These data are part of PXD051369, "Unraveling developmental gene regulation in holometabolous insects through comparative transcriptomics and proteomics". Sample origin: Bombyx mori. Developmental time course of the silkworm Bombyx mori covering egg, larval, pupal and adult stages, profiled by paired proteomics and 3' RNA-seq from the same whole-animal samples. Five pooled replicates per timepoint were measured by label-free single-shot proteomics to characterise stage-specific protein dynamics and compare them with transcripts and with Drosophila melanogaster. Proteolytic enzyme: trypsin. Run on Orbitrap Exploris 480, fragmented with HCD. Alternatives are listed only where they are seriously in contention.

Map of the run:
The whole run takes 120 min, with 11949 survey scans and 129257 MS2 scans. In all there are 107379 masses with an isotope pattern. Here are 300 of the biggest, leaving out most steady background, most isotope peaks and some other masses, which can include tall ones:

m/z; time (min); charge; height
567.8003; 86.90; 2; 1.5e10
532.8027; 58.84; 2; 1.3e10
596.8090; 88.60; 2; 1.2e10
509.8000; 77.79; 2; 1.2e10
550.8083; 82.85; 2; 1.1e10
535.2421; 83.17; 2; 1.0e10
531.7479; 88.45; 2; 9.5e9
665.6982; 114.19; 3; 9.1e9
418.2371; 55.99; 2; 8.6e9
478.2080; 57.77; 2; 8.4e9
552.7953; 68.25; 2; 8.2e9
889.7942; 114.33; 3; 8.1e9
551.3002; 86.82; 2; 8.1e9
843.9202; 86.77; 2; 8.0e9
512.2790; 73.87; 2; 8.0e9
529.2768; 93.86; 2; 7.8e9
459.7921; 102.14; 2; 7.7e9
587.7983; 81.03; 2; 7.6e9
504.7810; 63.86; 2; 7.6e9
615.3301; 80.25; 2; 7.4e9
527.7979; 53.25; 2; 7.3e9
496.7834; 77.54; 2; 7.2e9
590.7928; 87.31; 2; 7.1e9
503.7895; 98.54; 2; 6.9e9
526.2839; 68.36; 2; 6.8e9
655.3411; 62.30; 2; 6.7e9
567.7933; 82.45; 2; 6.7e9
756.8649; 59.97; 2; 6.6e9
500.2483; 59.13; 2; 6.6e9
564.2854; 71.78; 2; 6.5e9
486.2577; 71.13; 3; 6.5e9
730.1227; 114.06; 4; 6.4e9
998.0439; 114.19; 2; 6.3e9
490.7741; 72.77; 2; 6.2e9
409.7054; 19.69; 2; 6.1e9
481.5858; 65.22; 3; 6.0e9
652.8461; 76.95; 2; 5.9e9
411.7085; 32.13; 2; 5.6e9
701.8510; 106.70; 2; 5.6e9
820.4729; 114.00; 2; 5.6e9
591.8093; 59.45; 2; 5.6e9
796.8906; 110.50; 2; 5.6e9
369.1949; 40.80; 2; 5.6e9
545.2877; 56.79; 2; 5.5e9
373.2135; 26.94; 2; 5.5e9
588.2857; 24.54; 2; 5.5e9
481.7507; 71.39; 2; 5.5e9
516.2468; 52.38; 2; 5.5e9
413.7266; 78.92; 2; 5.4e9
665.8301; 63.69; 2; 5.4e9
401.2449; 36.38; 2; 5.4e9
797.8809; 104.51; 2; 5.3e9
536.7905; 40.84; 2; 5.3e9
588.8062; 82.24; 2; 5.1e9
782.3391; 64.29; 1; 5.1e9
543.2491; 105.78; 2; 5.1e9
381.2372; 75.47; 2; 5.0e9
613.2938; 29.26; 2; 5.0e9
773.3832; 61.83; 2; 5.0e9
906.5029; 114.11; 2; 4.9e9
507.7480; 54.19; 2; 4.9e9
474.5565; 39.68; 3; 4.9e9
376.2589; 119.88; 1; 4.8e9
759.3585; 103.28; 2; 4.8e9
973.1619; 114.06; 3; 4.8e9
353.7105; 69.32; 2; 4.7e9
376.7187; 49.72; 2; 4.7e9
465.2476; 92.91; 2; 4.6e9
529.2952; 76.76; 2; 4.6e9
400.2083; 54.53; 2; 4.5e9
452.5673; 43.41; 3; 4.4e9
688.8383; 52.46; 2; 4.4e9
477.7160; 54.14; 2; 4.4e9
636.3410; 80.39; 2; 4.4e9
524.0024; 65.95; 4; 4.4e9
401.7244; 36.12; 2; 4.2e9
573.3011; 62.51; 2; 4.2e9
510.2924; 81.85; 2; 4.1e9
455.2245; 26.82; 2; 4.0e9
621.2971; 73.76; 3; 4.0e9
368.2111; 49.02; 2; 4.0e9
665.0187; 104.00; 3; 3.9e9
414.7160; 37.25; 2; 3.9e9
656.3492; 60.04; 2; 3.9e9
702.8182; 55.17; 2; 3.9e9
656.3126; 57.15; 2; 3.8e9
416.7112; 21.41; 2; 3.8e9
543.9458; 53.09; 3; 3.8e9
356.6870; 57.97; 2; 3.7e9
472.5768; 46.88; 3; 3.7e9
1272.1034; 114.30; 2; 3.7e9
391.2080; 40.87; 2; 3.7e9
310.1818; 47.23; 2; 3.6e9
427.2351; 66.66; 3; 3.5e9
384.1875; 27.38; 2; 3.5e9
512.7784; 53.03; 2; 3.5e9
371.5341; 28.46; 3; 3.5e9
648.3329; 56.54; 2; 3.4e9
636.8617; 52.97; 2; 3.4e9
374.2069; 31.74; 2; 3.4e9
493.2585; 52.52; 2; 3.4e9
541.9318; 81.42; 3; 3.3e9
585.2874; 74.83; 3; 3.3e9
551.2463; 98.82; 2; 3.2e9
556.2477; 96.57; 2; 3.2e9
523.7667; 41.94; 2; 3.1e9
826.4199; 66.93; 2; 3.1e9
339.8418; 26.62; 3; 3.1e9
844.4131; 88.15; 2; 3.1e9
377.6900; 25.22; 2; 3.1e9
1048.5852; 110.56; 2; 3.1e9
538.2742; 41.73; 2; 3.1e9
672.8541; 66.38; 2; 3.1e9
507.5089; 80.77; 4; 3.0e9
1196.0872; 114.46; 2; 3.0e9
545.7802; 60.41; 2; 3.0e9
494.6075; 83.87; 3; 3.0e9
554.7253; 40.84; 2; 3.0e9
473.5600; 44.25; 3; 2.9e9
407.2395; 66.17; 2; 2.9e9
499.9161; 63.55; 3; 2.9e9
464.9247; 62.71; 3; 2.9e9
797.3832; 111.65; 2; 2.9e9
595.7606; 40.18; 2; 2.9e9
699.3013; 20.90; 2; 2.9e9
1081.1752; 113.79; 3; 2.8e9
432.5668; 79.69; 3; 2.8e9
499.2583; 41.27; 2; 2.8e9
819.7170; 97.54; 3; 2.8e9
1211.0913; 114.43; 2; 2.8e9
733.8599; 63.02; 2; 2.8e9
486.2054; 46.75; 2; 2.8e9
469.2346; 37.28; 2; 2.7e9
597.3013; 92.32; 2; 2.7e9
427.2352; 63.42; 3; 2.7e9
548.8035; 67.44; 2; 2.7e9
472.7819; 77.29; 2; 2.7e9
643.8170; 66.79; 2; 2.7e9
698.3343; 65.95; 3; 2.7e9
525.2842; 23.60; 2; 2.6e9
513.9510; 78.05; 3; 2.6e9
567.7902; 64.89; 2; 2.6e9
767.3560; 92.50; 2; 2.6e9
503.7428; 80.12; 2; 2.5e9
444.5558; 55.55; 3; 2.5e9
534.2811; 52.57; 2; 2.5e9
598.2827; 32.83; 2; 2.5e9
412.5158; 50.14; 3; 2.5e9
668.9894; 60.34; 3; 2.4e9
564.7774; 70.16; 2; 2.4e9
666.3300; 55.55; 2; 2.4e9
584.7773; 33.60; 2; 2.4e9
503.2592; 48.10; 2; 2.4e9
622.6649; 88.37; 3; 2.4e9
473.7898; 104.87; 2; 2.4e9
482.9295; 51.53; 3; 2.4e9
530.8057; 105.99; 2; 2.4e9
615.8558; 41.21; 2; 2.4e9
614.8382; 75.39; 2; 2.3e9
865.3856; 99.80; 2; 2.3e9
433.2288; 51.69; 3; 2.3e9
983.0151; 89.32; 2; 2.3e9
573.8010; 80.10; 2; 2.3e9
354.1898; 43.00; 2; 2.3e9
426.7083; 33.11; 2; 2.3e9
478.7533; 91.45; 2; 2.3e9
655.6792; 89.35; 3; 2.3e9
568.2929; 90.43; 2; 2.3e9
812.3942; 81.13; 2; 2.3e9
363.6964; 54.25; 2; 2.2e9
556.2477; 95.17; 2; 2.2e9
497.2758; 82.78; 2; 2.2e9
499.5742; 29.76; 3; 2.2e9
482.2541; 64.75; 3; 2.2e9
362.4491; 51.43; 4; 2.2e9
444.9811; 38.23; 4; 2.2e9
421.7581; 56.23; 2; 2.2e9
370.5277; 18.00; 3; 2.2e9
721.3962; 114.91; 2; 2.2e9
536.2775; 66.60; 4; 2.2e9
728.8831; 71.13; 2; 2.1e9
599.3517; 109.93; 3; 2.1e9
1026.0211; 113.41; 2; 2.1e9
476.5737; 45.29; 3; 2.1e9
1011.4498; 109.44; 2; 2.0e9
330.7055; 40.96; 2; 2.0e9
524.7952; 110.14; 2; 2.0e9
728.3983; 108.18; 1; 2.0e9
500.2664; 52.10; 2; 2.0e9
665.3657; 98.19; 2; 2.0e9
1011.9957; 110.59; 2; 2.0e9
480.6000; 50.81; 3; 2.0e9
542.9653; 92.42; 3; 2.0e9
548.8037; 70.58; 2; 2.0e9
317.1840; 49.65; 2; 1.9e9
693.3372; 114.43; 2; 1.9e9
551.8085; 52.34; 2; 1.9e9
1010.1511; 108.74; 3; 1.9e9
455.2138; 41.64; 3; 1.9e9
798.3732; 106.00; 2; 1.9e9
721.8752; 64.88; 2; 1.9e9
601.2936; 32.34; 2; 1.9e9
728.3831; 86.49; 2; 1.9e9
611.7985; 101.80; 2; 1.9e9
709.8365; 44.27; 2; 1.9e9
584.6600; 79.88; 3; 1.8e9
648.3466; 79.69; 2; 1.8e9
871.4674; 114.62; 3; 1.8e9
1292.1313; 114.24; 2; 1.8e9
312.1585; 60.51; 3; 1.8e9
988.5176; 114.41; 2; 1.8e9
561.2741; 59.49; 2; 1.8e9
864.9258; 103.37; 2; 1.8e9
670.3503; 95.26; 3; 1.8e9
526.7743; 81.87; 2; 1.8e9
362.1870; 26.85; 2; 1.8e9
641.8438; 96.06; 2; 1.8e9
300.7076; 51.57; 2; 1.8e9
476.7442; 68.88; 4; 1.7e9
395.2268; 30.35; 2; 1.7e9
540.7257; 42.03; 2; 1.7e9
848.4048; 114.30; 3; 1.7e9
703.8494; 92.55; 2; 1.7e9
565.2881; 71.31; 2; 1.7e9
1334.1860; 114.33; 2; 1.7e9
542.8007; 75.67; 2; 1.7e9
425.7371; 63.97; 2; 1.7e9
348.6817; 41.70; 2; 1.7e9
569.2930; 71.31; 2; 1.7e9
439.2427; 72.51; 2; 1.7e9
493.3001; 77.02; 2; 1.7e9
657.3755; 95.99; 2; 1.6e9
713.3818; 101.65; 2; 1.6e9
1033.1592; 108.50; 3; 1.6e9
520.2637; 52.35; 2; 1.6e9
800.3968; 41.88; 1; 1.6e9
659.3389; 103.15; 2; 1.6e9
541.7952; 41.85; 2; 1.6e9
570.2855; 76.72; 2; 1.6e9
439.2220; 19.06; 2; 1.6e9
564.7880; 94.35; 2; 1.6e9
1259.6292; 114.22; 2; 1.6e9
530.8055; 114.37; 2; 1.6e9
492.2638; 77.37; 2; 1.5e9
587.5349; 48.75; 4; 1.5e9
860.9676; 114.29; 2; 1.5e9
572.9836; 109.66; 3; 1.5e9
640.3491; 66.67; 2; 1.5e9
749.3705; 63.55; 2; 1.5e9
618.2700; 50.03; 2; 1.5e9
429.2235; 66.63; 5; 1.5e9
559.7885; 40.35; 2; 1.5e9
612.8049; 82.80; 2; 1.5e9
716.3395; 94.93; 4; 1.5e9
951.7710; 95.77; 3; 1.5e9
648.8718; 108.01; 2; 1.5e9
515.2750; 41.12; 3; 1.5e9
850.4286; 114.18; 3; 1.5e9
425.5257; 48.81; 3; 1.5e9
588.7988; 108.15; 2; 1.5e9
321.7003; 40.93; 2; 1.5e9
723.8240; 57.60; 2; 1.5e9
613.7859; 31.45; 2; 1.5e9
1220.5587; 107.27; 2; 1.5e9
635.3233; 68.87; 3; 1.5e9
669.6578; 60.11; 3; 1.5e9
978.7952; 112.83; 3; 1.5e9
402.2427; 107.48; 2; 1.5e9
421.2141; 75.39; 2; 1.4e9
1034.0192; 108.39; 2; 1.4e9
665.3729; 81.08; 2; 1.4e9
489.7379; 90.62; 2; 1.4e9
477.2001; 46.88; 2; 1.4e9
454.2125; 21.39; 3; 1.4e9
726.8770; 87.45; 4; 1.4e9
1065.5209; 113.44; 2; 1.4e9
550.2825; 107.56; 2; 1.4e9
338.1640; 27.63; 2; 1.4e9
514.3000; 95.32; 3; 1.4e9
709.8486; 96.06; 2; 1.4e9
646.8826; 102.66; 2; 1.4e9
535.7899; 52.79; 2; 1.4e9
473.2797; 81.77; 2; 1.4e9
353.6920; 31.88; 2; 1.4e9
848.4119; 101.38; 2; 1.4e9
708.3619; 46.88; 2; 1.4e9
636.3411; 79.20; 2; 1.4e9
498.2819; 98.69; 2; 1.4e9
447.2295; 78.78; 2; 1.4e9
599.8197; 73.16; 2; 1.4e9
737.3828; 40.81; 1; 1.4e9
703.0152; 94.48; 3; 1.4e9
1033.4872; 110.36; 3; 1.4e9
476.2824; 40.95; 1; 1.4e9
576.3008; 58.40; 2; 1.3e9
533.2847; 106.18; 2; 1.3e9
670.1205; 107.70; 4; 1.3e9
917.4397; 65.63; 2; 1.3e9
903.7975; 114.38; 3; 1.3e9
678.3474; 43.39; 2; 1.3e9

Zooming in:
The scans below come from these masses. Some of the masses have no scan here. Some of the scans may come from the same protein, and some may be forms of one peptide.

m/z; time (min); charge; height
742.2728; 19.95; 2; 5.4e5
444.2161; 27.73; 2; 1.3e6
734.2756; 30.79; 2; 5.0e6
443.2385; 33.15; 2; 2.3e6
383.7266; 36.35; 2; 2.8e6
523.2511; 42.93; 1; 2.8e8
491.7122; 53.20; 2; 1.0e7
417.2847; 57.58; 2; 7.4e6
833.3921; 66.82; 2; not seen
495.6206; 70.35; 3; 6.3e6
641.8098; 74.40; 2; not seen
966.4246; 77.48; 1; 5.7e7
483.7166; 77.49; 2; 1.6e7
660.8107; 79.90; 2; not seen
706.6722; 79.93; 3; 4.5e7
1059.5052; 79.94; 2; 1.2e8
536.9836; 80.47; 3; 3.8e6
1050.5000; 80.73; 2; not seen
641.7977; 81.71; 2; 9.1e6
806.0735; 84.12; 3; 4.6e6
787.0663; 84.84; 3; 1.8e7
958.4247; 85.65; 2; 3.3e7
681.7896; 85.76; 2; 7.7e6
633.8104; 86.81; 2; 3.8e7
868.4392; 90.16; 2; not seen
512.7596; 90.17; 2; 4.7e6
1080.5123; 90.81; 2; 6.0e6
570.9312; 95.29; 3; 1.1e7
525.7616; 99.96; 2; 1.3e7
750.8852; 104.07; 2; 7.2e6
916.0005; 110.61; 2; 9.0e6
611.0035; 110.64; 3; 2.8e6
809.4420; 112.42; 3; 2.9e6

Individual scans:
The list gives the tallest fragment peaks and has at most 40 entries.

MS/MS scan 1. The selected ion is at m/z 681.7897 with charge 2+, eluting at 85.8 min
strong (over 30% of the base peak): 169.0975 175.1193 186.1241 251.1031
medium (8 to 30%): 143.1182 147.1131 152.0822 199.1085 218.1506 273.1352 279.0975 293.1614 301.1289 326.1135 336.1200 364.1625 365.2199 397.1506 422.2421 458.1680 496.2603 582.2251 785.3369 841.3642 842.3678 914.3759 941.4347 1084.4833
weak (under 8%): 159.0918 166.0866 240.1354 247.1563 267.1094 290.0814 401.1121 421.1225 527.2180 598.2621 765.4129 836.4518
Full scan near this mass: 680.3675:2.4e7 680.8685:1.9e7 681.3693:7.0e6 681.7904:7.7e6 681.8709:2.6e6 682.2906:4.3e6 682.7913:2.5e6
Peak assignments: 147.1131 y1 | 218.1506 y2 | 251.1031 a2 | 279.0975 b2 | 336.1200 b3 | 365.2199 y3 | 421.1225 internal C[Carbamidomethyl]EM | 496.2603 y4 | 785.3369 y6 | 914.3759 y7 | 1084.4833 y9
Proposed peptide: DYGLEC[Carbamidomethyl]EMFAK (very strong)

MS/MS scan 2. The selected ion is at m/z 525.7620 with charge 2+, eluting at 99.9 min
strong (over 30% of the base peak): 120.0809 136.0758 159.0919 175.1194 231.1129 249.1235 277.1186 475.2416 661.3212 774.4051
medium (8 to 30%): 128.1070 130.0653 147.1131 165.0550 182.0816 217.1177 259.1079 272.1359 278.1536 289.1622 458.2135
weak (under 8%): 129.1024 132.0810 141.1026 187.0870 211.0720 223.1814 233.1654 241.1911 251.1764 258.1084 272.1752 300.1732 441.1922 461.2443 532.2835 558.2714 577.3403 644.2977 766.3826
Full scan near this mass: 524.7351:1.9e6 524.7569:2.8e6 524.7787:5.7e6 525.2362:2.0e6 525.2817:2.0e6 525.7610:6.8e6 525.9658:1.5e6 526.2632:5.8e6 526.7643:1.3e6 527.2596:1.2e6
Peak assignments: 120.0809 F immonium | 159.0919 W immonium | 175.1194 y1 | 249.1235 a2 | 259.1079 b2-H2O | 272.1359 y2-NH3 | 272.1752 internal LW-CO | 277.1186 b2 | 289.1622 y2 | 300.1732 internal LW | 458.2135 y3-NH3 | 461.2443 y6 2+ | 475.2416 y3 | 558.2714 b4-H2O | 644.2977 y4-NH3 | 661.3212 y4 | 774.4051 y5
Proposed peptide: EFLWWNR (very strong)

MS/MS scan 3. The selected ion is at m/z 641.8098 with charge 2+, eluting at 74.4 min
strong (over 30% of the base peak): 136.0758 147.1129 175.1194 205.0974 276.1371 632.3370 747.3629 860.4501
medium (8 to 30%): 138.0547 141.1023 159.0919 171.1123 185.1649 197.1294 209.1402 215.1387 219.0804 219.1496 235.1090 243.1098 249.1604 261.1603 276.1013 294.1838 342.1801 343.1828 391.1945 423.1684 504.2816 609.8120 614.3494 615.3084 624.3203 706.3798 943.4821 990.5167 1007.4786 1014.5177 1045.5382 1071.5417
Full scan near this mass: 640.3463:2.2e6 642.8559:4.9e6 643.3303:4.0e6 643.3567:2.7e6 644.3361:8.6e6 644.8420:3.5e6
Peak assignments: 175.1194 y1 | 197.1294 internal LT-H2O | 205.0974 b2 | 215.1387 internal LT | 219.0804 internal AM[Oxidation] | 276.1013 internal GAM[Oxidation] | 276.1371 b3 | 391.1945 y3 | 423.1684 b4 | 504.2816 y4 | 609.8120 precursor-CH4SO 2+ | 615.3084 y5-NH3 | 632.3370 y5 | 747.3629 y6 | 860.4501 y7 | 943.4821 y8-CH4SO | 1007.4786 y8 | 1014.5177 y9-CH4SO | 1071.5417 y10-CH4SO
Proposed peptide: FGAM[Oxidation]LDQLTDR (very strong)

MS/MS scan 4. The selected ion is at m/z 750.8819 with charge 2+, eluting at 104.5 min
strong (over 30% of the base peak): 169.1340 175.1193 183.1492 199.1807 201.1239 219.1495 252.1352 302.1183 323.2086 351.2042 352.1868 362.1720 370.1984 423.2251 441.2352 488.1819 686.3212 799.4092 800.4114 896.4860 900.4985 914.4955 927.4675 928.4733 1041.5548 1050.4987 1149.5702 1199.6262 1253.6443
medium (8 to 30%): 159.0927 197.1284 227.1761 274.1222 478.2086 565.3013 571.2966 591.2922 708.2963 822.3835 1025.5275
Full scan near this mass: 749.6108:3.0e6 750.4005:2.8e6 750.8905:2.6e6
Peak assignments: 274.1222 a2 | 302.1183 b2 | 478.2086 y4 | 488.1819 b4 | 591.2922 y5 | 900.4985 y8
Proposed peptide: [Acetyl]-VC[Carbamidomethyl]EGIPIVLC[Carbamidomethyl]GNK (weak)

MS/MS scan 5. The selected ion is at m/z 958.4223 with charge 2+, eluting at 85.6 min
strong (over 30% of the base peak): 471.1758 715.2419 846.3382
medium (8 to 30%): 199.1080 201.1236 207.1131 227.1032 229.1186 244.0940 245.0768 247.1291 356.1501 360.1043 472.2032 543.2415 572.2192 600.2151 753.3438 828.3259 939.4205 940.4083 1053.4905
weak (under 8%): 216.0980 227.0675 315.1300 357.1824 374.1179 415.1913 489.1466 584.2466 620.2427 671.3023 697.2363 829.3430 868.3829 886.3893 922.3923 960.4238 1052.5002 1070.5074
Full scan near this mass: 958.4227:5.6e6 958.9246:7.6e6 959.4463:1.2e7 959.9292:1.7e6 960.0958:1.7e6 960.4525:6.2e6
Peak assignments: 199.1080 internal PE-CO | 201.1236 a2 | 216.0980 internal NT | 227.0675 internal ED-H2O | 227.1032 internal PE | 229.1186 b2 | 244.0940 internal QD | 245.0768 internal ED | 247.1291 y2 | 315.1300 internal QDA | 357.1824 b3 | 360.1043 internal DED | 374.1179 internal EED | 415.1913 internal AQNT | 471.1758 internal PEED | 472.2032 b4 | 489.1466 internal EDED | 543.2415 b5 | 600.2151 internal PEEDE | 620.2427 y5 | 671.3023 b6 | 715.2419 internal PEEDED | 828.3259 y7-H2O | 846.3382 y7 | 868.3829 b8-H2O | 886.3893 b8 | 939.4205 b9-H2O | 940.4083 b9-NH3 | 1052.5002 b10-H2O | 1053.4905 b10-NH3 | 1070.5074 b10
Proposed peptide: DLQDAQNTALPEEDEDL (very strong)

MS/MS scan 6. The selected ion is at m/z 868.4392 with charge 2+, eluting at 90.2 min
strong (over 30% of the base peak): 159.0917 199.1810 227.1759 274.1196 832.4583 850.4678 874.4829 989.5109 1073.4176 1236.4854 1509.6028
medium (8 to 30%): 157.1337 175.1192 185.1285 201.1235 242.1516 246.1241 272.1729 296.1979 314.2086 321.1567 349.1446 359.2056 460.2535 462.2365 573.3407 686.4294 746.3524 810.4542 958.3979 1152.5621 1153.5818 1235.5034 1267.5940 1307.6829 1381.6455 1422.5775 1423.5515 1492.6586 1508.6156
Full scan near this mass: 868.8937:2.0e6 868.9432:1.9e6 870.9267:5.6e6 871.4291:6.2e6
Peak assignments: 175.1192 y1 | 199.1810 a2 | 227.1759 b2 | 272.1729 y2 | 359.2056 y3 | 460.2535 y4 | 573.3407 y5 | 686.4294 y6 | 746.3524 y13-H2O 2+ | 874.4829 y8 | 989.5109 y9 | 1152.5621 y10 | 1267.5940 y11 | 1381.6455 y12
Proposed peptide: LLQNDYDGMILTSPR (very strong)

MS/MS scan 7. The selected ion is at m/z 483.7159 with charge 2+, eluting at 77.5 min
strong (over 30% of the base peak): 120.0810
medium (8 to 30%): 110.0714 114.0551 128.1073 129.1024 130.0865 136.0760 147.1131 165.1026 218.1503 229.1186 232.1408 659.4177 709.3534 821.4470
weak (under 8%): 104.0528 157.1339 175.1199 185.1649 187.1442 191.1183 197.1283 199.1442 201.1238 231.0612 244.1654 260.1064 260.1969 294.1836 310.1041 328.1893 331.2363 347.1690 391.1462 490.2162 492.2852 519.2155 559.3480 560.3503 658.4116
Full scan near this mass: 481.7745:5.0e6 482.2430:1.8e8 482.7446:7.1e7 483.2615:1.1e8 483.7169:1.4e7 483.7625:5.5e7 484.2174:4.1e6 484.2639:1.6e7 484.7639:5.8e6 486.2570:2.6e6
Peak assignments: 104.0528 M immonium | 114.0551 b1 | 120.0810 F immonium | 129.1024 y1-H2O | 130.0865 y1-NH3 | 147.1131 y1 | 294.1836 y2 | 492.2852 y4
Proposed peptide: [Acetyl]-ADDMPTFK (very strong)

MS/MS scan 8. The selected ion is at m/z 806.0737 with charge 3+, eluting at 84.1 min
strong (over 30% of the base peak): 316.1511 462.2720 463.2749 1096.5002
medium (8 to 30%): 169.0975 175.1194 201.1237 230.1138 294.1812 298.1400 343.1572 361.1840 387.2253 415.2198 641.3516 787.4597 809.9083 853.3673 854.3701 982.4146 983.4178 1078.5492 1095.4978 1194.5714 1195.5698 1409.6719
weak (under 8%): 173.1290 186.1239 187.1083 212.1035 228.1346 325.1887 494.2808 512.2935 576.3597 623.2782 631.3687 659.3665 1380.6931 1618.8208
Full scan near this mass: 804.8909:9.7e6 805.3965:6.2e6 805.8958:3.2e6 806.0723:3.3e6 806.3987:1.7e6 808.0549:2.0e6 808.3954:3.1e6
Peak assignments: 228.1346 b2 | 343.1572 b3 | 631.3687 y5 | 809.9083 y15 2+ | 1078.5492 y9 | 1618.8208 y15
Proposed peptide: VQDLNVEPDGTGLSC[Carbamidomethyl]SLADK[Carbamidomethyl]IK (very weak); or VQDLNVEPDGTGLSC[Carbamidomethyl]SLADKIK[Carbamidomethyl] (very weak)
Localization is not certain.

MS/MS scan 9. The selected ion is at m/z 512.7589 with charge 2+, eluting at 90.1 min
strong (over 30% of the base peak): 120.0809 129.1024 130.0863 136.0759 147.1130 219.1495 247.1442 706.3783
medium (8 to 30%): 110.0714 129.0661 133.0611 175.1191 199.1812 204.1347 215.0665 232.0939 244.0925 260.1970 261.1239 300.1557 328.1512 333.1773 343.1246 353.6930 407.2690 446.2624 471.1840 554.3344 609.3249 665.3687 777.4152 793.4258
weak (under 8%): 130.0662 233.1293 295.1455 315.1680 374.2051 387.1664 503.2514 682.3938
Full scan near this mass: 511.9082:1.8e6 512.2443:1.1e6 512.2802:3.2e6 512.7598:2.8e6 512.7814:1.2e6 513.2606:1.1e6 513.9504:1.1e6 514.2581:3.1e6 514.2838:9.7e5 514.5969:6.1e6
Peak assignments: 120.0809 F immonium | 129.1024 y1-H2O | 130.0863 y1-NH3 | 147.1130 y1 | 215.0665 b2 | 260.1970 y2 | 343.1246 b3 | 407.2690 y3 | 471.1840 b4 | 554.3344 y4 | 665.3687 y5-NH3 | 682.3938 y5 | 793.4258 y6-NH3
Proposed peptide: [Acetyl]-GDQQFFLK (very strong)
Likely co-fragmented peptide: VFAPYLEGK (2+, m/z 512.28): 204.1347 y2 | 247.1442 b2 | 333.1773 y3 | 446.2624 y4 | 609.3249 y5 | 706.3783 y6 | 777.4152 y7

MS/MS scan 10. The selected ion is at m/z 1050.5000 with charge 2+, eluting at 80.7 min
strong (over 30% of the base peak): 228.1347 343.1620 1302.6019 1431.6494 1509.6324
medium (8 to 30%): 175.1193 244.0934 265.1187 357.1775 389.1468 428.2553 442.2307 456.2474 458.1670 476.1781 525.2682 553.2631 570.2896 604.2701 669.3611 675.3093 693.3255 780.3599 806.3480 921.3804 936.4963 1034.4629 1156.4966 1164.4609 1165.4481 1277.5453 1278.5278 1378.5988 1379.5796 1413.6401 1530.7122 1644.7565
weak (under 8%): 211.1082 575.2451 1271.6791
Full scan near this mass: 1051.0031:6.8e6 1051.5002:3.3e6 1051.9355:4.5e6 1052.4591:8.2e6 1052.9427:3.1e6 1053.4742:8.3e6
Peak assignments: 211.1082 b2-NH3 | 228.1347 b2 | 244.0934 internal QD | 343.1620 b3 | 357.1775 internal QDL | 428.2553 y4-H2O | 442.2307 internal DLNV | 456.2474 b4 | 553.2631 b5-NH3 | 570.2896 b5 | 669.3611 b6 | 675.3093 y6-H2O | 693.3255 y6 | 780.3599 y7 | 1302.6019 y13 | 1413.6401 y14-H2O | 1431.6494 y14 | 1530.7122 y15 | 1644.7565 y16
Proposed peptide: VQDLNVEPD[Dehydrated]GTGLSC[Carbamidomethyl]SLADK (very weak); or VQDLNVEPDGT[Dehydrated]GLSC[Carbamidomethyl]SLADK (very weak)
Localization is not certain.

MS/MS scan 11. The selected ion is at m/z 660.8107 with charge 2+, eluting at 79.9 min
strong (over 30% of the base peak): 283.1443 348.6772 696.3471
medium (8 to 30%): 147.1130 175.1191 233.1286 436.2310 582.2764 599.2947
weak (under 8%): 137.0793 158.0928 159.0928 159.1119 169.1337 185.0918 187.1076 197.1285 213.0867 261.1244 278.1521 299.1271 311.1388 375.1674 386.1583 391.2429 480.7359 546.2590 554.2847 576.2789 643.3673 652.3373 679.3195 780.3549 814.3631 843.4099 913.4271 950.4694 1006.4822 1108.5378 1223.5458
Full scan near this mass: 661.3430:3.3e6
Peak assignments: 147.1130 y1 | 185.0918 a2 | 213.0867 b2 | 546.2590 y11-NH3 2+ | 780.3549 y7 | 950.4694 y9 | 1108.5378 y11 | 1223.5458 y12
Proposed peptide: PDGTGLSC[Carbamidomethyl]SLADK (weak)

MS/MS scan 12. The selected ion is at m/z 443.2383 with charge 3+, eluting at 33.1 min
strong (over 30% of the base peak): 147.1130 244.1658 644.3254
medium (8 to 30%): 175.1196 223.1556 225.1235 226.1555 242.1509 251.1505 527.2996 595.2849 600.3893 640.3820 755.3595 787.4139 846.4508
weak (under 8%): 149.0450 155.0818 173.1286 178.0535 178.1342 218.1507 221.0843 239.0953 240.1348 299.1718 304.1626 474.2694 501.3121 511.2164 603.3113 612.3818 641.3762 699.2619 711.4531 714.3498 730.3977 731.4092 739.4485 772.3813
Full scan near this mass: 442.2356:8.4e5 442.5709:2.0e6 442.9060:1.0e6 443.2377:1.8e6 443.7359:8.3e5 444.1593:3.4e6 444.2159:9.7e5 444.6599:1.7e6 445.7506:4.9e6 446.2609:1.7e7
Peak assignments: 147.1130 y1 | 223.1556 a2 | 251.1505 b2 | 501.3121 y4 | 595.2849 b5 | 600.3893 y5 | 846.4508 y7
Proposed peptide: HLTQDMVRPTK selected as M+2 (very strong)

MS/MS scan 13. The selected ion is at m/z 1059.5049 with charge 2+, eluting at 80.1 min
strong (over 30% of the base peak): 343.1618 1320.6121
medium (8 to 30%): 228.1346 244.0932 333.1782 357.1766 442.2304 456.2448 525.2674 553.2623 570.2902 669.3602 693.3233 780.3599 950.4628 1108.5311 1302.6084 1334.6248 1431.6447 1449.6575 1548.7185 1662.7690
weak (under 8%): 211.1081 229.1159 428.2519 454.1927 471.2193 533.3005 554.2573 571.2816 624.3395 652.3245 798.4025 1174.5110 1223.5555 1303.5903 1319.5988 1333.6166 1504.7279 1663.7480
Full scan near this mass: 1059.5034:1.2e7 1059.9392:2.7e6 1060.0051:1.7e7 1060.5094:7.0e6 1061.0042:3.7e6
Peak assignments: 211.1081 b2-NH3 | 228.1346 b2 | 244.0932 internal QD | 333.1782 y3 | 343.1618 b3 | 357.1766 internal QDL | 428.2519 y4-H2O | 442.2304 internal DLNV | 456.2448 b4 | 471.2193 internal QDLN | 533.3005 y5 | 553.2623 b5-NH3 | 570.2902 b5 | 652.3245 b6-NH3 | 669.3602 b6 | 693.3233 y6 | 780.3599 y7 | 798.4025 b7 | 950.4628 y9 | 1108.5311 y11 | 1223.5555 y12 | 1302.6084 y13-H2O | 1303.5903 y13-NH3 | 1320.6121 y13 | 1431.6447 y14-H2O | 1449.6575 y14 | 1548.7185 y15 | 1662.7690 y16
Proposed peptide: VQDLNVEPDGTGLSC[Carbamidomethyl]SLADK (very strong)

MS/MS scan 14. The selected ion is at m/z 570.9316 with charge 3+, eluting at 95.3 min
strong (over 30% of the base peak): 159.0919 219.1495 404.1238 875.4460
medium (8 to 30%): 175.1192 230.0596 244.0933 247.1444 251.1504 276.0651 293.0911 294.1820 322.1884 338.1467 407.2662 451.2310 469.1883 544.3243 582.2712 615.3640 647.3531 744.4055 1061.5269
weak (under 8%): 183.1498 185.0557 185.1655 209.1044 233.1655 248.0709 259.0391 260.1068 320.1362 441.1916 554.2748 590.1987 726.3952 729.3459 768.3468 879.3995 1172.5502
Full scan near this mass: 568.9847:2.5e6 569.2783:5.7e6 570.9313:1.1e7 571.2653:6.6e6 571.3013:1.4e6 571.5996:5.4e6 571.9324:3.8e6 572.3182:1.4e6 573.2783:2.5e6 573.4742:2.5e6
Peak assignments: 159.0919 W immonium | 209.1044 internal AH | 219.1495 a2 | 244.0933 internal DQ | 247.1444 b2 | 248.0709 internal C[Carbamidomethyl]D-CO | 251.1504 internal HL | 260.1068 internal VC[Carbamidomethyl] | 276.0651 internal C[Carbamidomethyl]D | 294.1820 y2 | 320.1362 internal EAH-H2O | 322.1884 internal AHL | 338.1467 internal EAH | 404.1238 internal C[Carbamidomethyl]DQ | 407.2662 y3 | 451.2310 internal EAHL | 469.1883 internal MEAH | 544.3243 y4 | 615.3640 y5 | 726.3952 y6-H2O | 744.4055 y6 | 875.4460 y7 | 1061.5269 y8 | 1172.5502 y9-NH3
Proposed peptide: FVC[Carbamidomethyl]DQWMEAHLFK (very strong)

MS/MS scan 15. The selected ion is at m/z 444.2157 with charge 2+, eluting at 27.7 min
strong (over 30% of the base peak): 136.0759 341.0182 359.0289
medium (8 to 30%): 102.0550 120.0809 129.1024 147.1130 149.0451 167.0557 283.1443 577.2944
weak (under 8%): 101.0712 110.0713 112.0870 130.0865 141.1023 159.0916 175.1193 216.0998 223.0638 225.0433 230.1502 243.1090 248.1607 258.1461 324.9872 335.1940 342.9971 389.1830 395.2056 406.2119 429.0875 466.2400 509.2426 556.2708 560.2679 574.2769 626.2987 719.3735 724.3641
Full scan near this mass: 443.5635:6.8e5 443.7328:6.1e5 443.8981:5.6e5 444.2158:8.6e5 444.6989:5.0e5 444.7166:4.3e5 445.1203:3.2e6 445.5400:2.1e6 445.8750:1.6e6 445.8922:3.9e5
Peak assignments: 101.0712 Q immonium | 120.0809 F immonium | 129.1024 y1-H2O | 130.0865 y1-NH3 | 136.0759 Y immonium | 147.1130 y1 | 230.1502 y2-H2O | 248.1607 y2 | 283.1443 a2 | 335.1940 y3 | 560.2679 y5-NH3 | 577.2944 y5 | 724.3641 y6
Proposed peptide: YFNQSTK (very strong)

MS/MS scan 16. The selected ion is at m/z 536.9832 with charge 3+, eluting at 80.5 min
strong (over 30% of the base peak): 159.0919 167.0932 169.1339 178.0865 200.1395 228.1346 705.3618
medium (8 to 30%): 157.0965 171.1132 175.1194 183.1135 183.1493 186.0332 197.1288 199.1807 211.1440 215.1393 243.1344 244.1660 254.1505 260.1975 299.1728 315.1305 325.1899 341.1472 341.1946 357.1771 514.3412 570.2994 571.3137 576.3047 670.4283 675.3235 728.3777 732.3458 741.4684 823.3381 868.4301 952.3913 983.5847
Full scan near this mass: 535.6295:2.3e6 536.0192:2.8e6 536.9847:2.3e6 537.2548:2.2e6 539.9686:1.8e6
Peak assignments: 215.1393 a2 | 243.1344 b2 | 244.1660 y2 | 357.1771 b3 | 514.3412 y5 | 670.4283 y7 | 741.4684 y8 | 983.5847 y10
Proposed peptide: IENLGVEIAGVAAKPK (strong)

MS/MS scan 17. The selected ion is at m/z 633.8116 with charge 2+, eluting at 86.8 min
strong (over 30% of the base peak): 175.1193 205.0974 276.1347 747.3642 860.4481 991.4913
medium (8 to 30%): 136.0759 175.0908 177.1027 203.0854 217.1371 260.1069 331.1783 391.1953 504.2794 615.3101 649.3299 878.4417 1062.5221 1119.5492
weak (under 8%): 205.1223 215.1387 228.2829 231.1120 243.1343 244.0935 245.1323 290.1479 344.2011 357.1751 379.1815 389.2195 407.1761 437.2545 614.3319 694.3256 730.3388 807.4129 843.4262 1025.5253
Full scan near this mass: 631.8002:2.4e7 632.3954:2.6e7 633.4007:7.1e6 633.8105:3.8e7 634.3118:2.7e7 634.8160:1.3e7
Compared with scan 3, this peptide measures about 16.00 Da lighter. Recurring here: scan 3's b2, b3, y1, y3, y4, y6 and y7. Moved by the same mass: scan 3's b4 to 407.1761, y8 to 991.4913.
Peak assignments: 175.0908 internal AM-CO | 175.1193 y1 | 177.1027 a2 | 203.0854 internal AM | 205.0974 b2 | 215.1387 internal LT | 217.1371 internal ML-CO | 244.0935 internal DQ | 245.1323 internal ML | 260.1069 internal GAM | 276.1347 b3 | 290.1479 y2 | 357.1751 internal LDQ | 379.1815 a4 | 391.1953 y3 | 407.1761 b4 | 504.2794 y4 | 614.3319 y5-H2O | 615.3101 y5-NH3 | 730.3388 y6-NH3 | 747.3642 y6 | 843.4262 y7-NH3 | 860.4481 y7 | 991.4913 y8 | 1062.5221 y9 | 1119.5492 y10
Proposed peptide: FGAMLDQLTDR (very strong)

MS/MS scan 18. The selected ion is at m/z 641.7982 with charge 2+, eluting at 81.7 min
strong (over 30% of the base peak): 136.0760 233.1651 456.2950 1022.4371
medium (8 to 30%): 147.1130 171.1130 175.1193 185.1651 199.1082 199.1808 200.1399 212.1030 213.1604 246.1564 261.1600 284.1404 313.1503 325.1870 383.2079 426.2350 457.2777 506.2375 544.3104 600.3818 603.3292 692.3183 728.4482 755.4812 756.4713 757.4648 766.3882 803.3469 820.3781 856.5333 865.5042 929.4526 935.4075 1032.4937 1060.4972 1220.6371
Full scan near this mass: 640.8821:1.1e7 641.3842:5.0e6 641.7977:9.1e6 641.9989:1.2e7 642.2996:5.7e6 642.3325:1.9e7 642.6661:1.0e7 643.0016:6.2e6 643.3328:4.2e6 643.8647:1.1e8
Peak assignments: 175.1193 y1 | 233.1651 a2 | 246.1564 y2 | 261.1600 b2 | 506.2375 y4 | 692.3183 y5 | 803.3469 y6-NH3 | 820.3781 y6 | 935.4075 y7 | 1022.4371 y8
Proposed peptide: FISDQWMEAR (very strong)
Likely co-fragmented peptide: TPNLVIVSPNVK (2+, m/z 640.88): 147.1130 y1 | 199.1082 b2 | 313.1503 b3 | 426.2350 b4 | 457.2777 y4 | 544.3104 y5

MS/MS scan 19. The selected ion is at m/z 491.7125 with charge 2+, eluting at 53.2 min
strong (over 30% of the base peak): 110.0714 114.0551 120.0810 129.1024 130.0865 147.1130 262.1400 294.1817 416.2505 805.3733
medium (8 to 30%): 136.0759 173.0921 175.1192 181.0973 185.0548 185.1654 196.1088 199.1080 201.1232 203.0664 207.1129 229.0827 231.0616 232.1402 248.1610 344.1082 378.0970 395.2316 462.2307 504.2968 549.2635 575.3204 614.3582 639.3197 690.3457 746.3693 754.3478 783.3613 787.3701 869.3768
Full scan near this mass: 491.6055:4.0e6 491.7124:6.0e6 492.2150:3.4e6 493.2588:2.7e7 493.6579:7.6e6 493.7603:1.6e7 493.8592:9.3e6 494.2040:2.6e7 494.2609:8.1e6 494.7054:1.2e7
Against scan 7, the neutral mass is about 15.99 Da heavier. Shared peaks include that scan's b1, y1 and y2.
Peak assignments: 114.0551 b1 | 120.0810 F immonium | 129.1024 y1-H2O | 130.0865 y1-NH3 | 147.1130 y1 | 181.0973 internal PT-H2O | 199.1080 internal PT | 203.0664 internal DD-CO | 229.0827 b2 | 231.0616 internal DD | 294.1817 y2 | 344.1082 b3 | 378.0970 internal DDM[Oxidation] | 395.2316 y3 | 575.3204 y5-CH4SO | 639.3197 y5 | 690.3457 y6-CH4SO | 754.3478 y6 | 805.3733 y7-CH4SO | 869.3768 y7
Proposed peptide: [Acetyl]-ADDM[Oxidation]PTFK (very strong)

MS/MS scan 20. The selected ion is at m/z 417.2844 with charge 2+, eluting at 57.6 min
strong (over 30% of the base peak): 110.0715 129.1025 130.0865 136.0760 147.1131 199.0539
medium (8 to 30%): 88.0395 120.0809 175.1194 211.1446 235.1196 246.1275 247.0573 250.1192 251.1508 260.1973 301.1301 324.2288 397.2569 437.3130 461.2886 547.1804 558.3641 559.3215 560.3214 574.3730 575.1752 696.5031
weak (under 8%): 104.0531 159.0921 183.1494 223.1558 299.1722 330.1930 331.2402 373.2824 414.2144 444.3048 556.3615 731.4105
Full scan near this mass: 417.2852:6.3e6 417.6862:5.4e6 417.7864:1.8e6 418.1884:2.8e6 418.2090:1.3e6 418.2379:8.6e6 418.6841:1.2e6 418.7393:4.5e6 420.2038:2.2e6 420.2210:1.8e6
Peak assignments: 110.0715 H immonium | 129.1025 y1-H2O | 130.0865 y1-NH3 | 147.1131 y1 | 183.1494 internal PI-CO | 211.1446 internal PI | 235.1196 b2 | 260.1973 y2 | 324.2288 internal PII | 330.1930 b3-H2O | 373.2824 y3 | 437.3130 internal PIII | 461.2886 b4 | 556.3615 b5-H2O | 574.3730 b5 | 696.5031 y6
Proposed peptide: HPIIILK (very strong)

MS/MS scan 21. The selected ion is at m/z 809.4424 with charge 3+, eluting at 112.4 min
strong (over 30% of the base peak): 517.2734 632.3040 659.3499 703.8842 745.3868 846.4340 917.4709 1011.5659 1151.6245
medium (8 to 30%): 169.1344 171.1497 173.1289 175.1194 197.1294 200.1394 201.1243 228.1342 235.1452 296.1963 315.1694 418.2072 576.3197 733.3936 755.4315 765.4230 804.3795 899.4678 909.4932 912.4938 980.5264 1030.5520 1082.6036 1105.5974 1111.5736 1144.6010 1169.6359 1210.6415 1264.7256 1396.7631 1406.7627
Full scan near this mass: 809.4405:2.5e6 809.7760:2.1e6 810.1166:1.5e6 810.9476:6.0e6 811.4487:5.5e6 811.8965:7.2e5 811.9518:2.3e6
Peak assignments: 173.1289 internal IS-CO | 175.1194 y1 | 200.1394 internal LN-CO | 201.1243 internal IS | 228.1342 internal LN | 315.1694 internal SLN | 418.2072 y3 | 517.2734 y4 | 576.3197 b12-H2O 2+ | 632.3040 y5 | 745.3868 y6 | 755.4315 b15 2+ | 765.4230 b8 | 846.4340 y7 | 899.4678 y8-H2O | 912.4938 b9 | 917.4709 y8 | 1011.5659 b10 | 1030.5520 y9 | 1082.6036 b11 | 1144.6010 y10 | 1151.6245 b12-H2O | 1169.6359 b12 | 1396.7631 b14
Proposed peptide: TGISVLHGFVASLNLATIDVNER (very strong)

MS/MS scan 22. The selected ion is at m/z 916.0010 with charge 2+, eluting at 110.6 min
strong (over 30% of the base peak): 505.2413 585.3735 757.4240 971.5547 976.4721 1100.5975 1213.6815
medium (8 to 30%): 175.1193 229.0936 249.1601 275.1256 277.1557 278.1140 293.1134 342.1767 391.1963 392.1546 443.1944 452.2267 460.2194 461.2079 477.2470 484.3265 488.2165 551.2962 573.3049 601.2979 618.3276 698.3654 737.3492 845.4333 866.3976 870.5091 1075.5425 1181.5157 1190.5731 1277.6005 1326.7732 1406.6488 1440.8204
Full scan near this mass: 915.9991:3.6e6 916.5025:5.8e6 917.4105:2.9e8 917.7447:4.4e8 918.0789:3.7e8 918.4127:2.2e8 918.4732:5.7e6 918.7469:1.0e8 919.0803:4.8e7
Peak assignments: 175.1193 y1 | 229.0936 internal NN | 249.1601 a2 | 277.1557 b2 | 278.1140 internal YN | 342.1767 internal NNI | 391.1963 b3 | 392.1546 internal YNN | 477.2470 a4 | 484.3265 y4 | 488.2165 b4-NH3 | 505.2413 b4 | 585.3735 y5 | 601.2979 b5-NH3 | 618.3276 b5 | 757.4240 y7 | 870.5091 y8 | 971.5547 y9 | 1100.5975 y10 | 1213.6815 y11 | 1326.7732 y12 | 1440.8204 y13
Proposed peptide: IYNNILETIGDTPLVR (very strong)

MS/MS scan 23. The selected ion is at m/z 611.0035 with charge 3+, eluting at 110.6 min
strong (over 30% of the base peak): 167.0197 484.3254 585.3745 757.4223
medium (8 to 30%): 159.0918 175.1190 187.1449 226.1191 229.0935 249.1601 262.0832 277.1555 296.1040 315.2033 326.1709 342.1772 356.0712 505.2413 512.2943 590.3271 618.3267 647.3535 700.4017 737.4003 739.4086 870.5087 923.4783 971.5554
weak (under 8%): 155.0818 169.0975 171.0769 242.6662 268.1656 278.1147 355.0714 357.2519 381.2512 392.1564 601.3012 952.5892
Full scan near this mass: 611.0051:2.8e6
Same neutral mass as scan 22, in a different charge state and at about the same time. The peaks in common include that scan's b4, b5, y1, y4, y5, y7, y8 and y9.
Peak assignments: 175.1190 y1 | 229.0935 internal NN | 242.6662 y4 2+ | 249.1601 a2 | 277.1555 b2 | 278.1147 internal YN | 342.1772 internal NNI | 392.1564 internal YNN | 484.3254 y4 | 505.2413 b4 | 585.3745 y5 | 590.3271 a5 | 601.3012 b5-NH3 | 618.3267 b5 | 700.4017 y6 | 739.4086 y7-H2O | 757.4223 y7 | 870.5087 y8 | 971.5554 y9
Proposed peptide: IYNNILETIGDTPLVR (very strong)

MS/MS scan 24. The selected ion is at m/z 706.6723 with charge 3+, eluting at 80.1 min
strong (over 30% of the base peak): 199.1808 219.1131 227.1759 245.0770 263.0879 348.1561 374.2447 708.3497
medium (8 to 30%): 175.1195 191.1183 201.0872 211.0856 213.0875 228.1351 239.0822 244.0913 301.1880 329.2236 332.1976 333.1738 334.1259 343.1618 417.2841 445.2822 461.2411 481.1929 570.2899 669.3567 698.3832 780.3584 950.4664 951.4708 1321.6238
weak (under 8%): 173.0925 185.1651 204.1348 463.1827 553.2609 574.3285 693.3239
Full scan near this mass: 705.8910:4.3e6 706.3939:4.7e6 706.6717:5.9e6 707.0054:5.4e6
Same neutral mass as scan 13, at another charge and at about the same time. The peaks in common include scan 13's b2, b3, b5, b6, y3, y6, y7 and y9.
Peak assignments: 228.1351 b2 | 333.1738 y3 | 343.1618 b3 | 553.2609 b5-NH3 | 570.2899 b5 | 669.3567 b6 | 693.3239 y6 | 780.3584 y7 | 950.4664 y9 | 951.4708 y9 13C | 1321.6238 b13-NH3
Proposed peptide: VQDLNVEPDGTGLSC[Carbamidomethyl]SLADK (strong)

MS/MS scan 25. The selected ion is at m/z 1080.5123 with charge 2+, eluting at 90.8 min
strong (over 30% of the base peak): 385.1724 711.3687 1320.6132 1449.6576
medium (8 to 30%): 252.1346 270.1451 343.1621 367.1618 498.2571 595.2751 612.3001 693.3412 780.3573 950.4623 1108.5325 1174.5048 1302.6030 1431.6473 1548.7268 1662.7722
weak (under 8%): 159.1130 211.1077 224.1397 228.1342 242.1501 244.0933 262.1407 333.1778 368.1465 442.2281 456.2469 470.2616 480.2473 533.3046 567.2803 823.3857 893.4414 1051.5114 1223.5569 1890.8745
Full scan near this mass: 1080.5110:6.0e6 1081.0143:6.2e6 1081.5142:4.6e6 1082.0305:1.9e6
Relative to scan 13, this peptide measures about 42.01 Da heavier. Recurring here: scan 13's y7, y9, y11, y12, y13, y14, y15 and y16. Moved by the same mass: that scan's b2 to 270.1451, b3 to 385.1724, b4 to 498.2571, b5 to 612.3001, b6 to 711.3687.
Peak assignments: 228.1342 internal LN | 242.1501 a2 | 244.0933 internal QD | 252.1346 b2-H2O | 262.1407 y2 | 270.1451 b2 | 333.1778 y3 | 343.1621 internal DLN | 367.1618 b3-H2O | 368.1465 b3-NH3 | 385.1724 b3 | 442.2281 internal DLNV | 456.2469 internal LNVE | 470.2616 a4 | 480.2473 b4-H2O | 498.2571 b4 | 595.2751 b5-NH3 | 612.3001 b5 | 711.3687 b6 | 780.3573 y7 | 823.3857 b7-NH3 | 893.4414 y8 | 950.4623 y9 | 1051.5114 y10 | 1108.5325 y11 | 1223.5569 y12 | 1302.6030 y13-H2O | 1320.6132 y13 | 1431.6473 y14-H2O | 1449.6576 y14 | 1548.7268 y15 | 1662.7722 y16 | 1890.8745 y18
Proposed peptide: [Acetyl]-VQDLNVEPDGTGLSC[Carbamidomethyl]SLADK (moderate)

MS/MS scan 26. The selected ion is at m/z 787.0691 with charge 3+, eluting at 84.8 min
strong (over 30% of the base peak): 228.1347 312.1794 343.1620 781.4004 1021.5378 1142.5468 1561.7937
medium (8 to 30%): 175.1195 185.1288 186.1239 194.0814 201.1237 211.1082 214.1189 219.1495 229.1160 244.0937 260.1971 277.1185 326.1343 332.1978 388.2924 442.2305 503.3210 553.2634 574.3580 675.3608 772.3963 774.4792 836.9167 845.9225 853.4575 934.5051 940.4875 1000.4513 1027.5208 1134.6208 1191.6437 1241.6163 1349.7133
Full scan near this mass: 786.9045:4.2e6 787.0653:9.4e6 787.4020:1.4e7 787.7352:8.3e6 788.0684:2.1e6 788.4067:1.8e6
Compared with scan 13, this peptide measures about 241.19 Da heavier. The peaks in common include scan 13's b2 and b3. Shifted by that mass: that scan's y3 to 574.3580 (y5 here), y5 to 774.4792 (y7 here), y6 to 934.5051 (y8 here), y7 to 1021.5378 (y9 here), y9 to 1191.6437 (y11 here).
Peak assignments: 186.1239 internal NV-CO | 201.1237 internal LS | 211.1082 b2-NH3 | 214.1189 internal NV | 228.1347 b2 | 244.0937 internal QD | 260.1971 y2 | 326.1343 b3-NH3 | 343.1620 b3 | 388.2924 y3 | 442.2305 internal DLNV | 503.3210 y4 | 553.2634 b5-NH3 | 574.3580 y5 | 675.3608 y13 2+ | 772.3963 y15-H2O 2+ | 774.4792 y7 | 781.4004 y15 2+ | 836.9167 y16-H2O 2+ | 845.9225 y16 2+ | 934.5051 y8 | 1021.5378 y9 | 1134.6208 y10 | 1191.6437 y11 | 1349.7133 y13 | 1561.7937 y15
Proposed peptide: VQDLNVEPDGTGLSC[Carbamidomethyl]SLADKIK (very strong)
Likely co-fragmented peptide: ALFVDSSAELIDHR (2+, m/z 786.90): 175.1195 y1 | 185.1288 b2 | 312.1794 y2 | 332.1978 b3 | 853.4575 y7 | 940.4875 y8 | 1027.5208 y9 | 1142.5468 y10 | 1241.6163 y11

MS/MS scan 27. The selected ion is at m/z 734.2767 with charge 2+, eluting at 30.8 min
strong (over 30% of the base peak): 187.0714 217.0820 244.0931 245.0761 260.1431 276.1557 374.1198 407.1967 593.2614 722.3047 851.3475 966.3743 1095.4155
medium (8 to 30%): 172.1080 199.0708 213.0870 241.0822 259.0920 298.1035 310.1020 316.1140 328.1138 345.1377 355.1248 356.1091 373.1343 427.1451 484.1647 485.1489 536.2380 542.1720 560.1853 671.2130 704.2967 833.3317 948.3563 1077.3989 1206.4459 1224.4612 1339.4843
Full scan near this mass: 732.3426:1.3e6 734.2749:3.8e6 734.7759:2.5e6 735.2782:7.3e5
Peak assignments: 187.0714 internal AD | 217.0820 internal DE-CO | 241.0822 internal EE-H2O | 244.0931 b3 | 245.0761 internal DE | 259.0920 internal EE | 260.1431 internal MK | 276.1557 y2 | 298.1035 internal ADE-H2O | 316.1140 internal ADE | 355.1248 b4-H2O | 356.1091 internal DEE-H2O | 373.1343 b4 | 374.1198 internal DEE | 407.1967 y3 | 484.1647 b5-H2O | 536.2380 y4 | 593.2614 y5 | 704.2967 y6-H2O | 722.3047 y6 | 833.3317 y7-H2O | 851.3475 y7 | 948.3563 y8-H2O | 966.3743 y8 | 1077.3989 y9-H2O | 1095.4155 y9 | 1206.4459 y10-H2O | 1224.4612 y10 | 1339.4843 y11
Proposed peptide: GADEEDEEGEMKE (very strong)

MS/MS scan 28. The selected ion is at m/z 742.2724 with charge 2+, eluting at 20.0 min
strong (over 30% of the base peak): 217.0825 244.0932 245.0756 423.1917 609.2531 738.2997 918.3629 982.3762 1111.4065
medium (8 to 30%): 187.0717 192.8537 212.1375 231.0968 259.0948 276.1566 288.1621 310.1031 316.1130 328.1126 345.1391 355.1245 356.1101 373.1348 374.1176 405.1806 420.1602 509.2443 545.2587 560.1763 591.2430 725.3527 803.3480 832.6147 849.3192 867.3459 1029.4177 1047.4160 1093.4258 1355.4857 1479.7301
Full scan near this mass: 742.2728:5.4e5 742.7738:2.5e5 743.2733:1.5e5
Compared with scan 27, this peptide measures about 15.99 Da heavier. The peaks in common include that scan's b3, b4 and y2. Shifted by that mass: that scan's y3 to 423.1917, y5 to 609.2531, y6 to 738.2997, y7 to 867.3459, y8 to 982.3762.
Peak assignments: 187.0717 internal AD | 217.0825 internal DE-CO | 231.0968 internal EE-CO | 244.0932 b3 | 245.0756 internal DE | 259.0948 internal EE | 276.1566 y2 | 316.1130 internal ADE | 345.1391 a4 | 355.1245 b4-H2O | 356.1101 internal DEE-H2O | 373.1348 b4 | 374.1176 internal DEE | 405.1806 y3-H2O | 423.1917 y3 | 545.2587 y5-CH4SO | 591.2430 y5-H2O | 609.2531 y5 | 738.2997 y6 | 803.3480 y7-CH4SO | 849.3192 y7-H2O | 867.3459 y7 | 982.3762 y8 | 1047.4160 y9-CH4SO | 1111.4065 y9 | 1355.4857 y11
Proposed peptide: GADEEDEEGEM[Oxidation]KE (very strong)

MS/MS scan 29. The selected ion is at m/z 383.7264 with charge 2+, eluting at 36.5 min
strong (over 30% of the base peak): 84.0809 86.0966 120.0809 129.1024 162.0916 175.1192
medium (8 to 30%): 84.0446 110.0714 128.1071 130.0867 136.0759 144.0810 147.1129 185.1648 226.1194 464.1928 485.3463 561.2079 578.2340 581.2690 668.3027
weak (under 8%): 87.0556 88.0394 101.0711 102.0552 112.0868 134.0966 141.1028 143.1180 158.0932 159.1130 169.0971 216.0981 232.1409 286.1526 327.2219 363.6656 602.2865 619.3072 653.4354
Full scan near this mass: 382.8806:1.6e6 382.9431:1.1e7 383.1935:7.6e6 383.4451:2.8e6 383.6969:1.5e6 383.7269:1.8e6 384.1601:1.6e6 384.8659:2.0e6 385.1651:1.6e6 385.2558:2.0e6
Peak assignments: none made
Proposed peptide: unknown

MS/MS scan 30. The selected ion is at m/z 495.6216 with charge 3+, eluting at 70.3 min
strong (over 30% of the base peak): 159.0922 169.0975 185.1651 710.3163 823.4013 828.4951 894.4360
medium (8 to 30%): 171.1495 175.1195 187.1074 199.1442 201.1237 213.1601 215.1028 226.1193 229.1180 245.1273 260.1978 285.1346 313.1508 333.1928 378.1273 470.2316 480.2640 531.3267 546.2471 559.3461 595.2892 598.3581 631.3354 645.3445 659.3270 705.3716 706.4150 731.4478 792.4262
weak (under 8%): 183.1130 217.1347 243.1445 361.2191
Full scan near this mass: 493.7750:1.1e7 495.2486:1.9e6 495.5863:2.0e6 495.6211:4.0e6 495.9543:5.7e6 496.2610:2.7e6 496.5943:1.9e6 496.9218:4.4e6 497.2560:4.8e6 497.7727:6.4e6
Peak assignments: 175.1195 y1 | 187.1074 a2 | 215.1028 b2 | 245.1273 y2-NH3 | 361.2191 y3 | 531.3267 y5 | 731.4478 y7 | 828.4951 y8
Proposed peptide: VDLSNKPSLGLVSR (strong)

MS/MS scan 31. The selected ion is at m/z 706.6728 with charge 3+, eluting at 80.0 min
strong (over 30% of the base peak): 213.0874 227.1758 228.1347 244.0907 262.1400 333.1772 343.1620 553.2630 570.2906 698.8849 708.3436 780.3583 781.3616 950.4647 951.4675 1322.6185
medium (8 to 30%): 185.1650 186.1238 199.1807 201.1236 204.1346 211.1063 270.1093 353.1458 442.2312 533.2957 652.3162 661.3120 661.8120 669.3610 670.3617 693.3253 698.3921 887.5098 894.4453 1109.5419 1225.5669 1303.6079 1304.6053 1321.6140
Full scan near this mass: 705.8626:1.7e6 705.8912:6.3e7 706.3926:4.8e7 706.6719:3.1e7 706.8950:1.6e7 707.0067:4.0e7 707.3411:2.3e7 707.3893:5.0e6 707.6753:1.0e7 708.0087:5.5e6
The same neutral mass as scan 13, at another charge and at about the same time. The peaks in common include scan 13's b3, b5, b6, y3, y5, y6, y7 and y9.
Peak assignments: 201.1236 internal LS | 211.1063 b2-NH3 | 213.0874 internal PD | 228.1347 b2 | 262.1400 y2 | 270.1093 internal PDG | 333.1772 y3 | 343.1620 b3 | 442.2312 internal DLNV | 533.2957 y5 | 553.2630 b5-NH3 | 570.2906 b5 | 669.3610 b6 | 693.3253 y6 | 780.3583 y7 | 950.4647 y9 | 1225.5669 b12
Proposed peptide: VQDLNVEPDGTGLSC[Carbamidomethyl]SLADK (very strong)

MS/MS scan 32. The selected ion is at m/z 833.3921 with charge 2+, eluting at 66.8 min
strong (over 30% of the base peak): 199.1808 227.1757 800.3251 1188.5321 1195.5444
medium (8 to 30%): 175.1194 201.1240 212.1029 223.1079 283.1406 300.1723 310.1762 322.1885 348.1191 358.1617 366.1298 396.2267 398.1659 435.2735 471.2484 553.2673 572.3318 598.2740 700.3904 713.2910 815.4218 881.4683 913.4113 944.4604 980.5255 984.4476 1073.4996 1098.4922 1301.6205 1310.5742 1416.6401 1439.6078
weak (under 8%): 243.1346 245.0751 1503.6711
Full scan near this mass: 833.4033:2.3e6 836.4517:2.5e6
Peak assignments: 199.1808 a2 | 201.1240 internal IS | 212.1029 internal PN | 227.1757 b2 | 243.1346 internal LE | 245.0751 internal ED | 283.1406 internal PNA | 310.1762 y2 | 358.1617 internal LED | 396.2267 internal PNAI | 398.1659 internal DPNA | 471.2484 b4 | 553.2673 y4 | 598.2740 y10 2+ | 713.2910 y5 | 800.3251 y6 | 913.4113 y7 | 984.4476 y8 | 1098.4922 y9 | 1195.5444 y10 | 1310.5742 y11 | 1439.6078 y12
Proposed peptide: LLEDPNAISC[Carbamidomethyl]DQYK (very strong)

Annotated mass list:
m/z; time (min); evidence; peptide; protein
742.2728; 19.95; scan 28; GADEEDEEGEM[Oxidation]KE; Sm protein F (Q1HPQ7)
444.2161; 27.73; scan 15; YFNQSTK; CDP-diacylglycerol--inositol 3-phosphatidyltransferase (A0A8R2QYG4)
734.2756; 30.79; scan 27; GADEEDEEGEMKE; Sm protein F (Q1HPQ7)
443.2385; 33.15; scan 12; HLTQDMVRPTK selected as M+2; Cystathionine beta-synthase (A0A8R2R3R1)
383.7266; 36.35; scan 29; unknown; -
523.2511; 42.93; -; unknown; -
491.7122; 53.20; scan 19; [Acetyl]-ADDM[Oxidation]PTFK; GTP-binding nuclear protein (Q2F5M1)
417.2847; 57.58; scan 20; HPIIILK; BTB domain-containing protein (A0A8R2M461)
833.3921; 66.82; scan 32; LLEDPNAISC[Carbamidomethyl]DQYK; Cystathionine beta-synthase (A0A8R2R3R1)
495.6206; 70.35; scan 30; VDLSNKPSLGLVSR; Cystathionine beta-synthase (A0A8R2R3R1)
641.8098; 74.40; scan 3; FGAM[Oxidation]LDQLTDR; CDP-diacylglycerol--inositol 3-phosphatidyltransferase (A0A8R2QYG4)
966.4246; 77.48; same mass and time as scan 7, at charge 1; [Acetyl]-ADDMPTFK; GTP-binding nuclear protein (Q2F5M1)
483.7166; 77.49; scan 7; [Acetyl]-ADDMPTFK; GTP-binding nuclear protein (Q2F5M1)
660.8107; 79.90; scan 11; PDGTGLSC[Carbamidomethyl]SLADK (uncertain); Peroxiredoxin-5 (Q1HQ45), if the peptide is right
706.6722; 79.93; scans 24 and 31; VQDLNVEPDGTGLSC[Carbamidomethyl]SLADK; Peroxiredoxin-5 (Q1HQ45)
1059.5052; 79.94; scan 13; VQDLNVEPDGTGLSC[Carbamidomethyl]SLADK; Peroxiredoxin-5 (Q1HQ45)
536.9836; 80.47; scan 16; IENLGVEIAGVAAKPK; Uroporphyrinogen-III synthase (A0A8R1WKT2)
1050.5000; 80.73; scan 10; VQDLNVEPD[Dehydrated]GTGLSC[Carbamidomethyl]SLADK (only a guess); Peroxiredoxin-5 (Q1HQ45), if the peptide is right
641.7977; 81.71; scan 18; FISDQWMEAR; Cystathionine beta-synthase (A0A8R2R3R1)
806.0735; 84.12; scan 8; VQDLNVEPDGTGLSC[Carbamidomethyl]SLADK[Carbamidomethyl]IK (only a guess); Peroxiredoxin-5 (Q1HQ45), if the peptide is right
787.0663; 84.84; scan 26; VQDLNVEPDGTGLSC[Carbamidomethyl]SLADKIK; Peroxiredoxin-5 (Q1HQ45)
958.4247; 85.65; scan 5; DLQDAQNTALPEEDEDL; GTP-binding nuclear protein (Q2F5M1)
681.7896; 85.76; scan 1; DYGLEC[Carbamidomethyl]EMFAK; Cystathionine beta-synthase (A0A8R2R3R1)
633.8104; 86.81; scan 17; FGAMLDQLTDR; CDP-diacylglycerol--inositol 3-phosphatidyltransferase (A0A8R2QYG4)
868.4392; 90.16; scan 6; LLQNDYDGMILTSPR; Uroporphyrinogen-III synthase (A0A8R1WKT2)
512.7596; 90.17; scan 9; [Acetyl]-GDQQFFLK; BTB domain-containing protein (A0A8R2M461)
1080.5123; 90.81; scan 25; [Acetyl]-VQDLNVEPDGTGLSC[Carbamidomethyl]SLADK (uncertain); Peroxiredoxin-5 (Q1HQ45), if the peptide is right
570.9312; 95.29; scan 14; FVC[Carbamidomethyl]DQWMEAHLFK; Cystathionine beta-synthase (A0A8R2R3R1)
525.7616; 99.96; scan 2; EFLWWNR; Cystathionine beta-synthase (A0A8R2R3R1)
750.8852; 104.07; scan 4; [Acetyl]-VC[Carbamidomethyl]EGIPIVLC[Carbamidomethyl]GNK (only a guess); GTP-binding nuclear protein (Q2F5M1), if the peptide is right
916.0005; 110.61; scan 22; IYNNILETIGDTPLVR; Cystathionine beta-synthase (A0A8R2R3R1)
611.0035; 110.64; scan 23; IYNNILETIGDTPLVR; Cystathionine beta-synthase (A0A8R2R3R1)
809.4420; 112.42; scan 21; TGISVLHGFVASLNLATIDVNER; CDP-diacylglycerol--inositol 3-phosphatidyltransferase (A0A8R2QYG4)

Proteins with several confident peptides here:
- Scans 1, 2, 12, 14, 18, 22, 23, 30 and 32: 8 peptides of Cystathionine beta-synthase (A0A8R2R3R1). These scans cover residues 12-27, 34-44, 147-160, 317-329, 335-341, 837-846, 863-873 and 940-953 of its 987 residues.
- Scans 3, 15, 17 and 21: 3 peptides of CDP-diacylglycerol--inositol 3-phosphatidyltransferase (A0A8R2QYG4). These scans cover residues 58-75 and 189-211 of its 219 residues.
- Scans 5, 7 and 19: 2 peptides of GTP-binding nuclear protein (692970, Q2F5M1). These scans cover residues 2-9 and 197-213 of its 213 residues. Scan 4 may belong here too.
- Scans 6 and 16: 2 peptides of Uroporphyrinogen-III synthase (A0A8R1WKT2). These scans cover residues 45-59 and 217-232 of its 249 residues.
- Scans 9 and 20: 2 peptides of BTB domain-containing protein (A0A8R2M461). These scans cover residues 2-9 and 67-73 of its 128 residues.
- Scans 13, 24, 26 and 31: 2 peptides of Peroxiredoxin-5 (732921, Q1HQ45). These scans cover residues 165-186 of its 188 residues. Scans 8, 10, 11 and 25 may belong here too.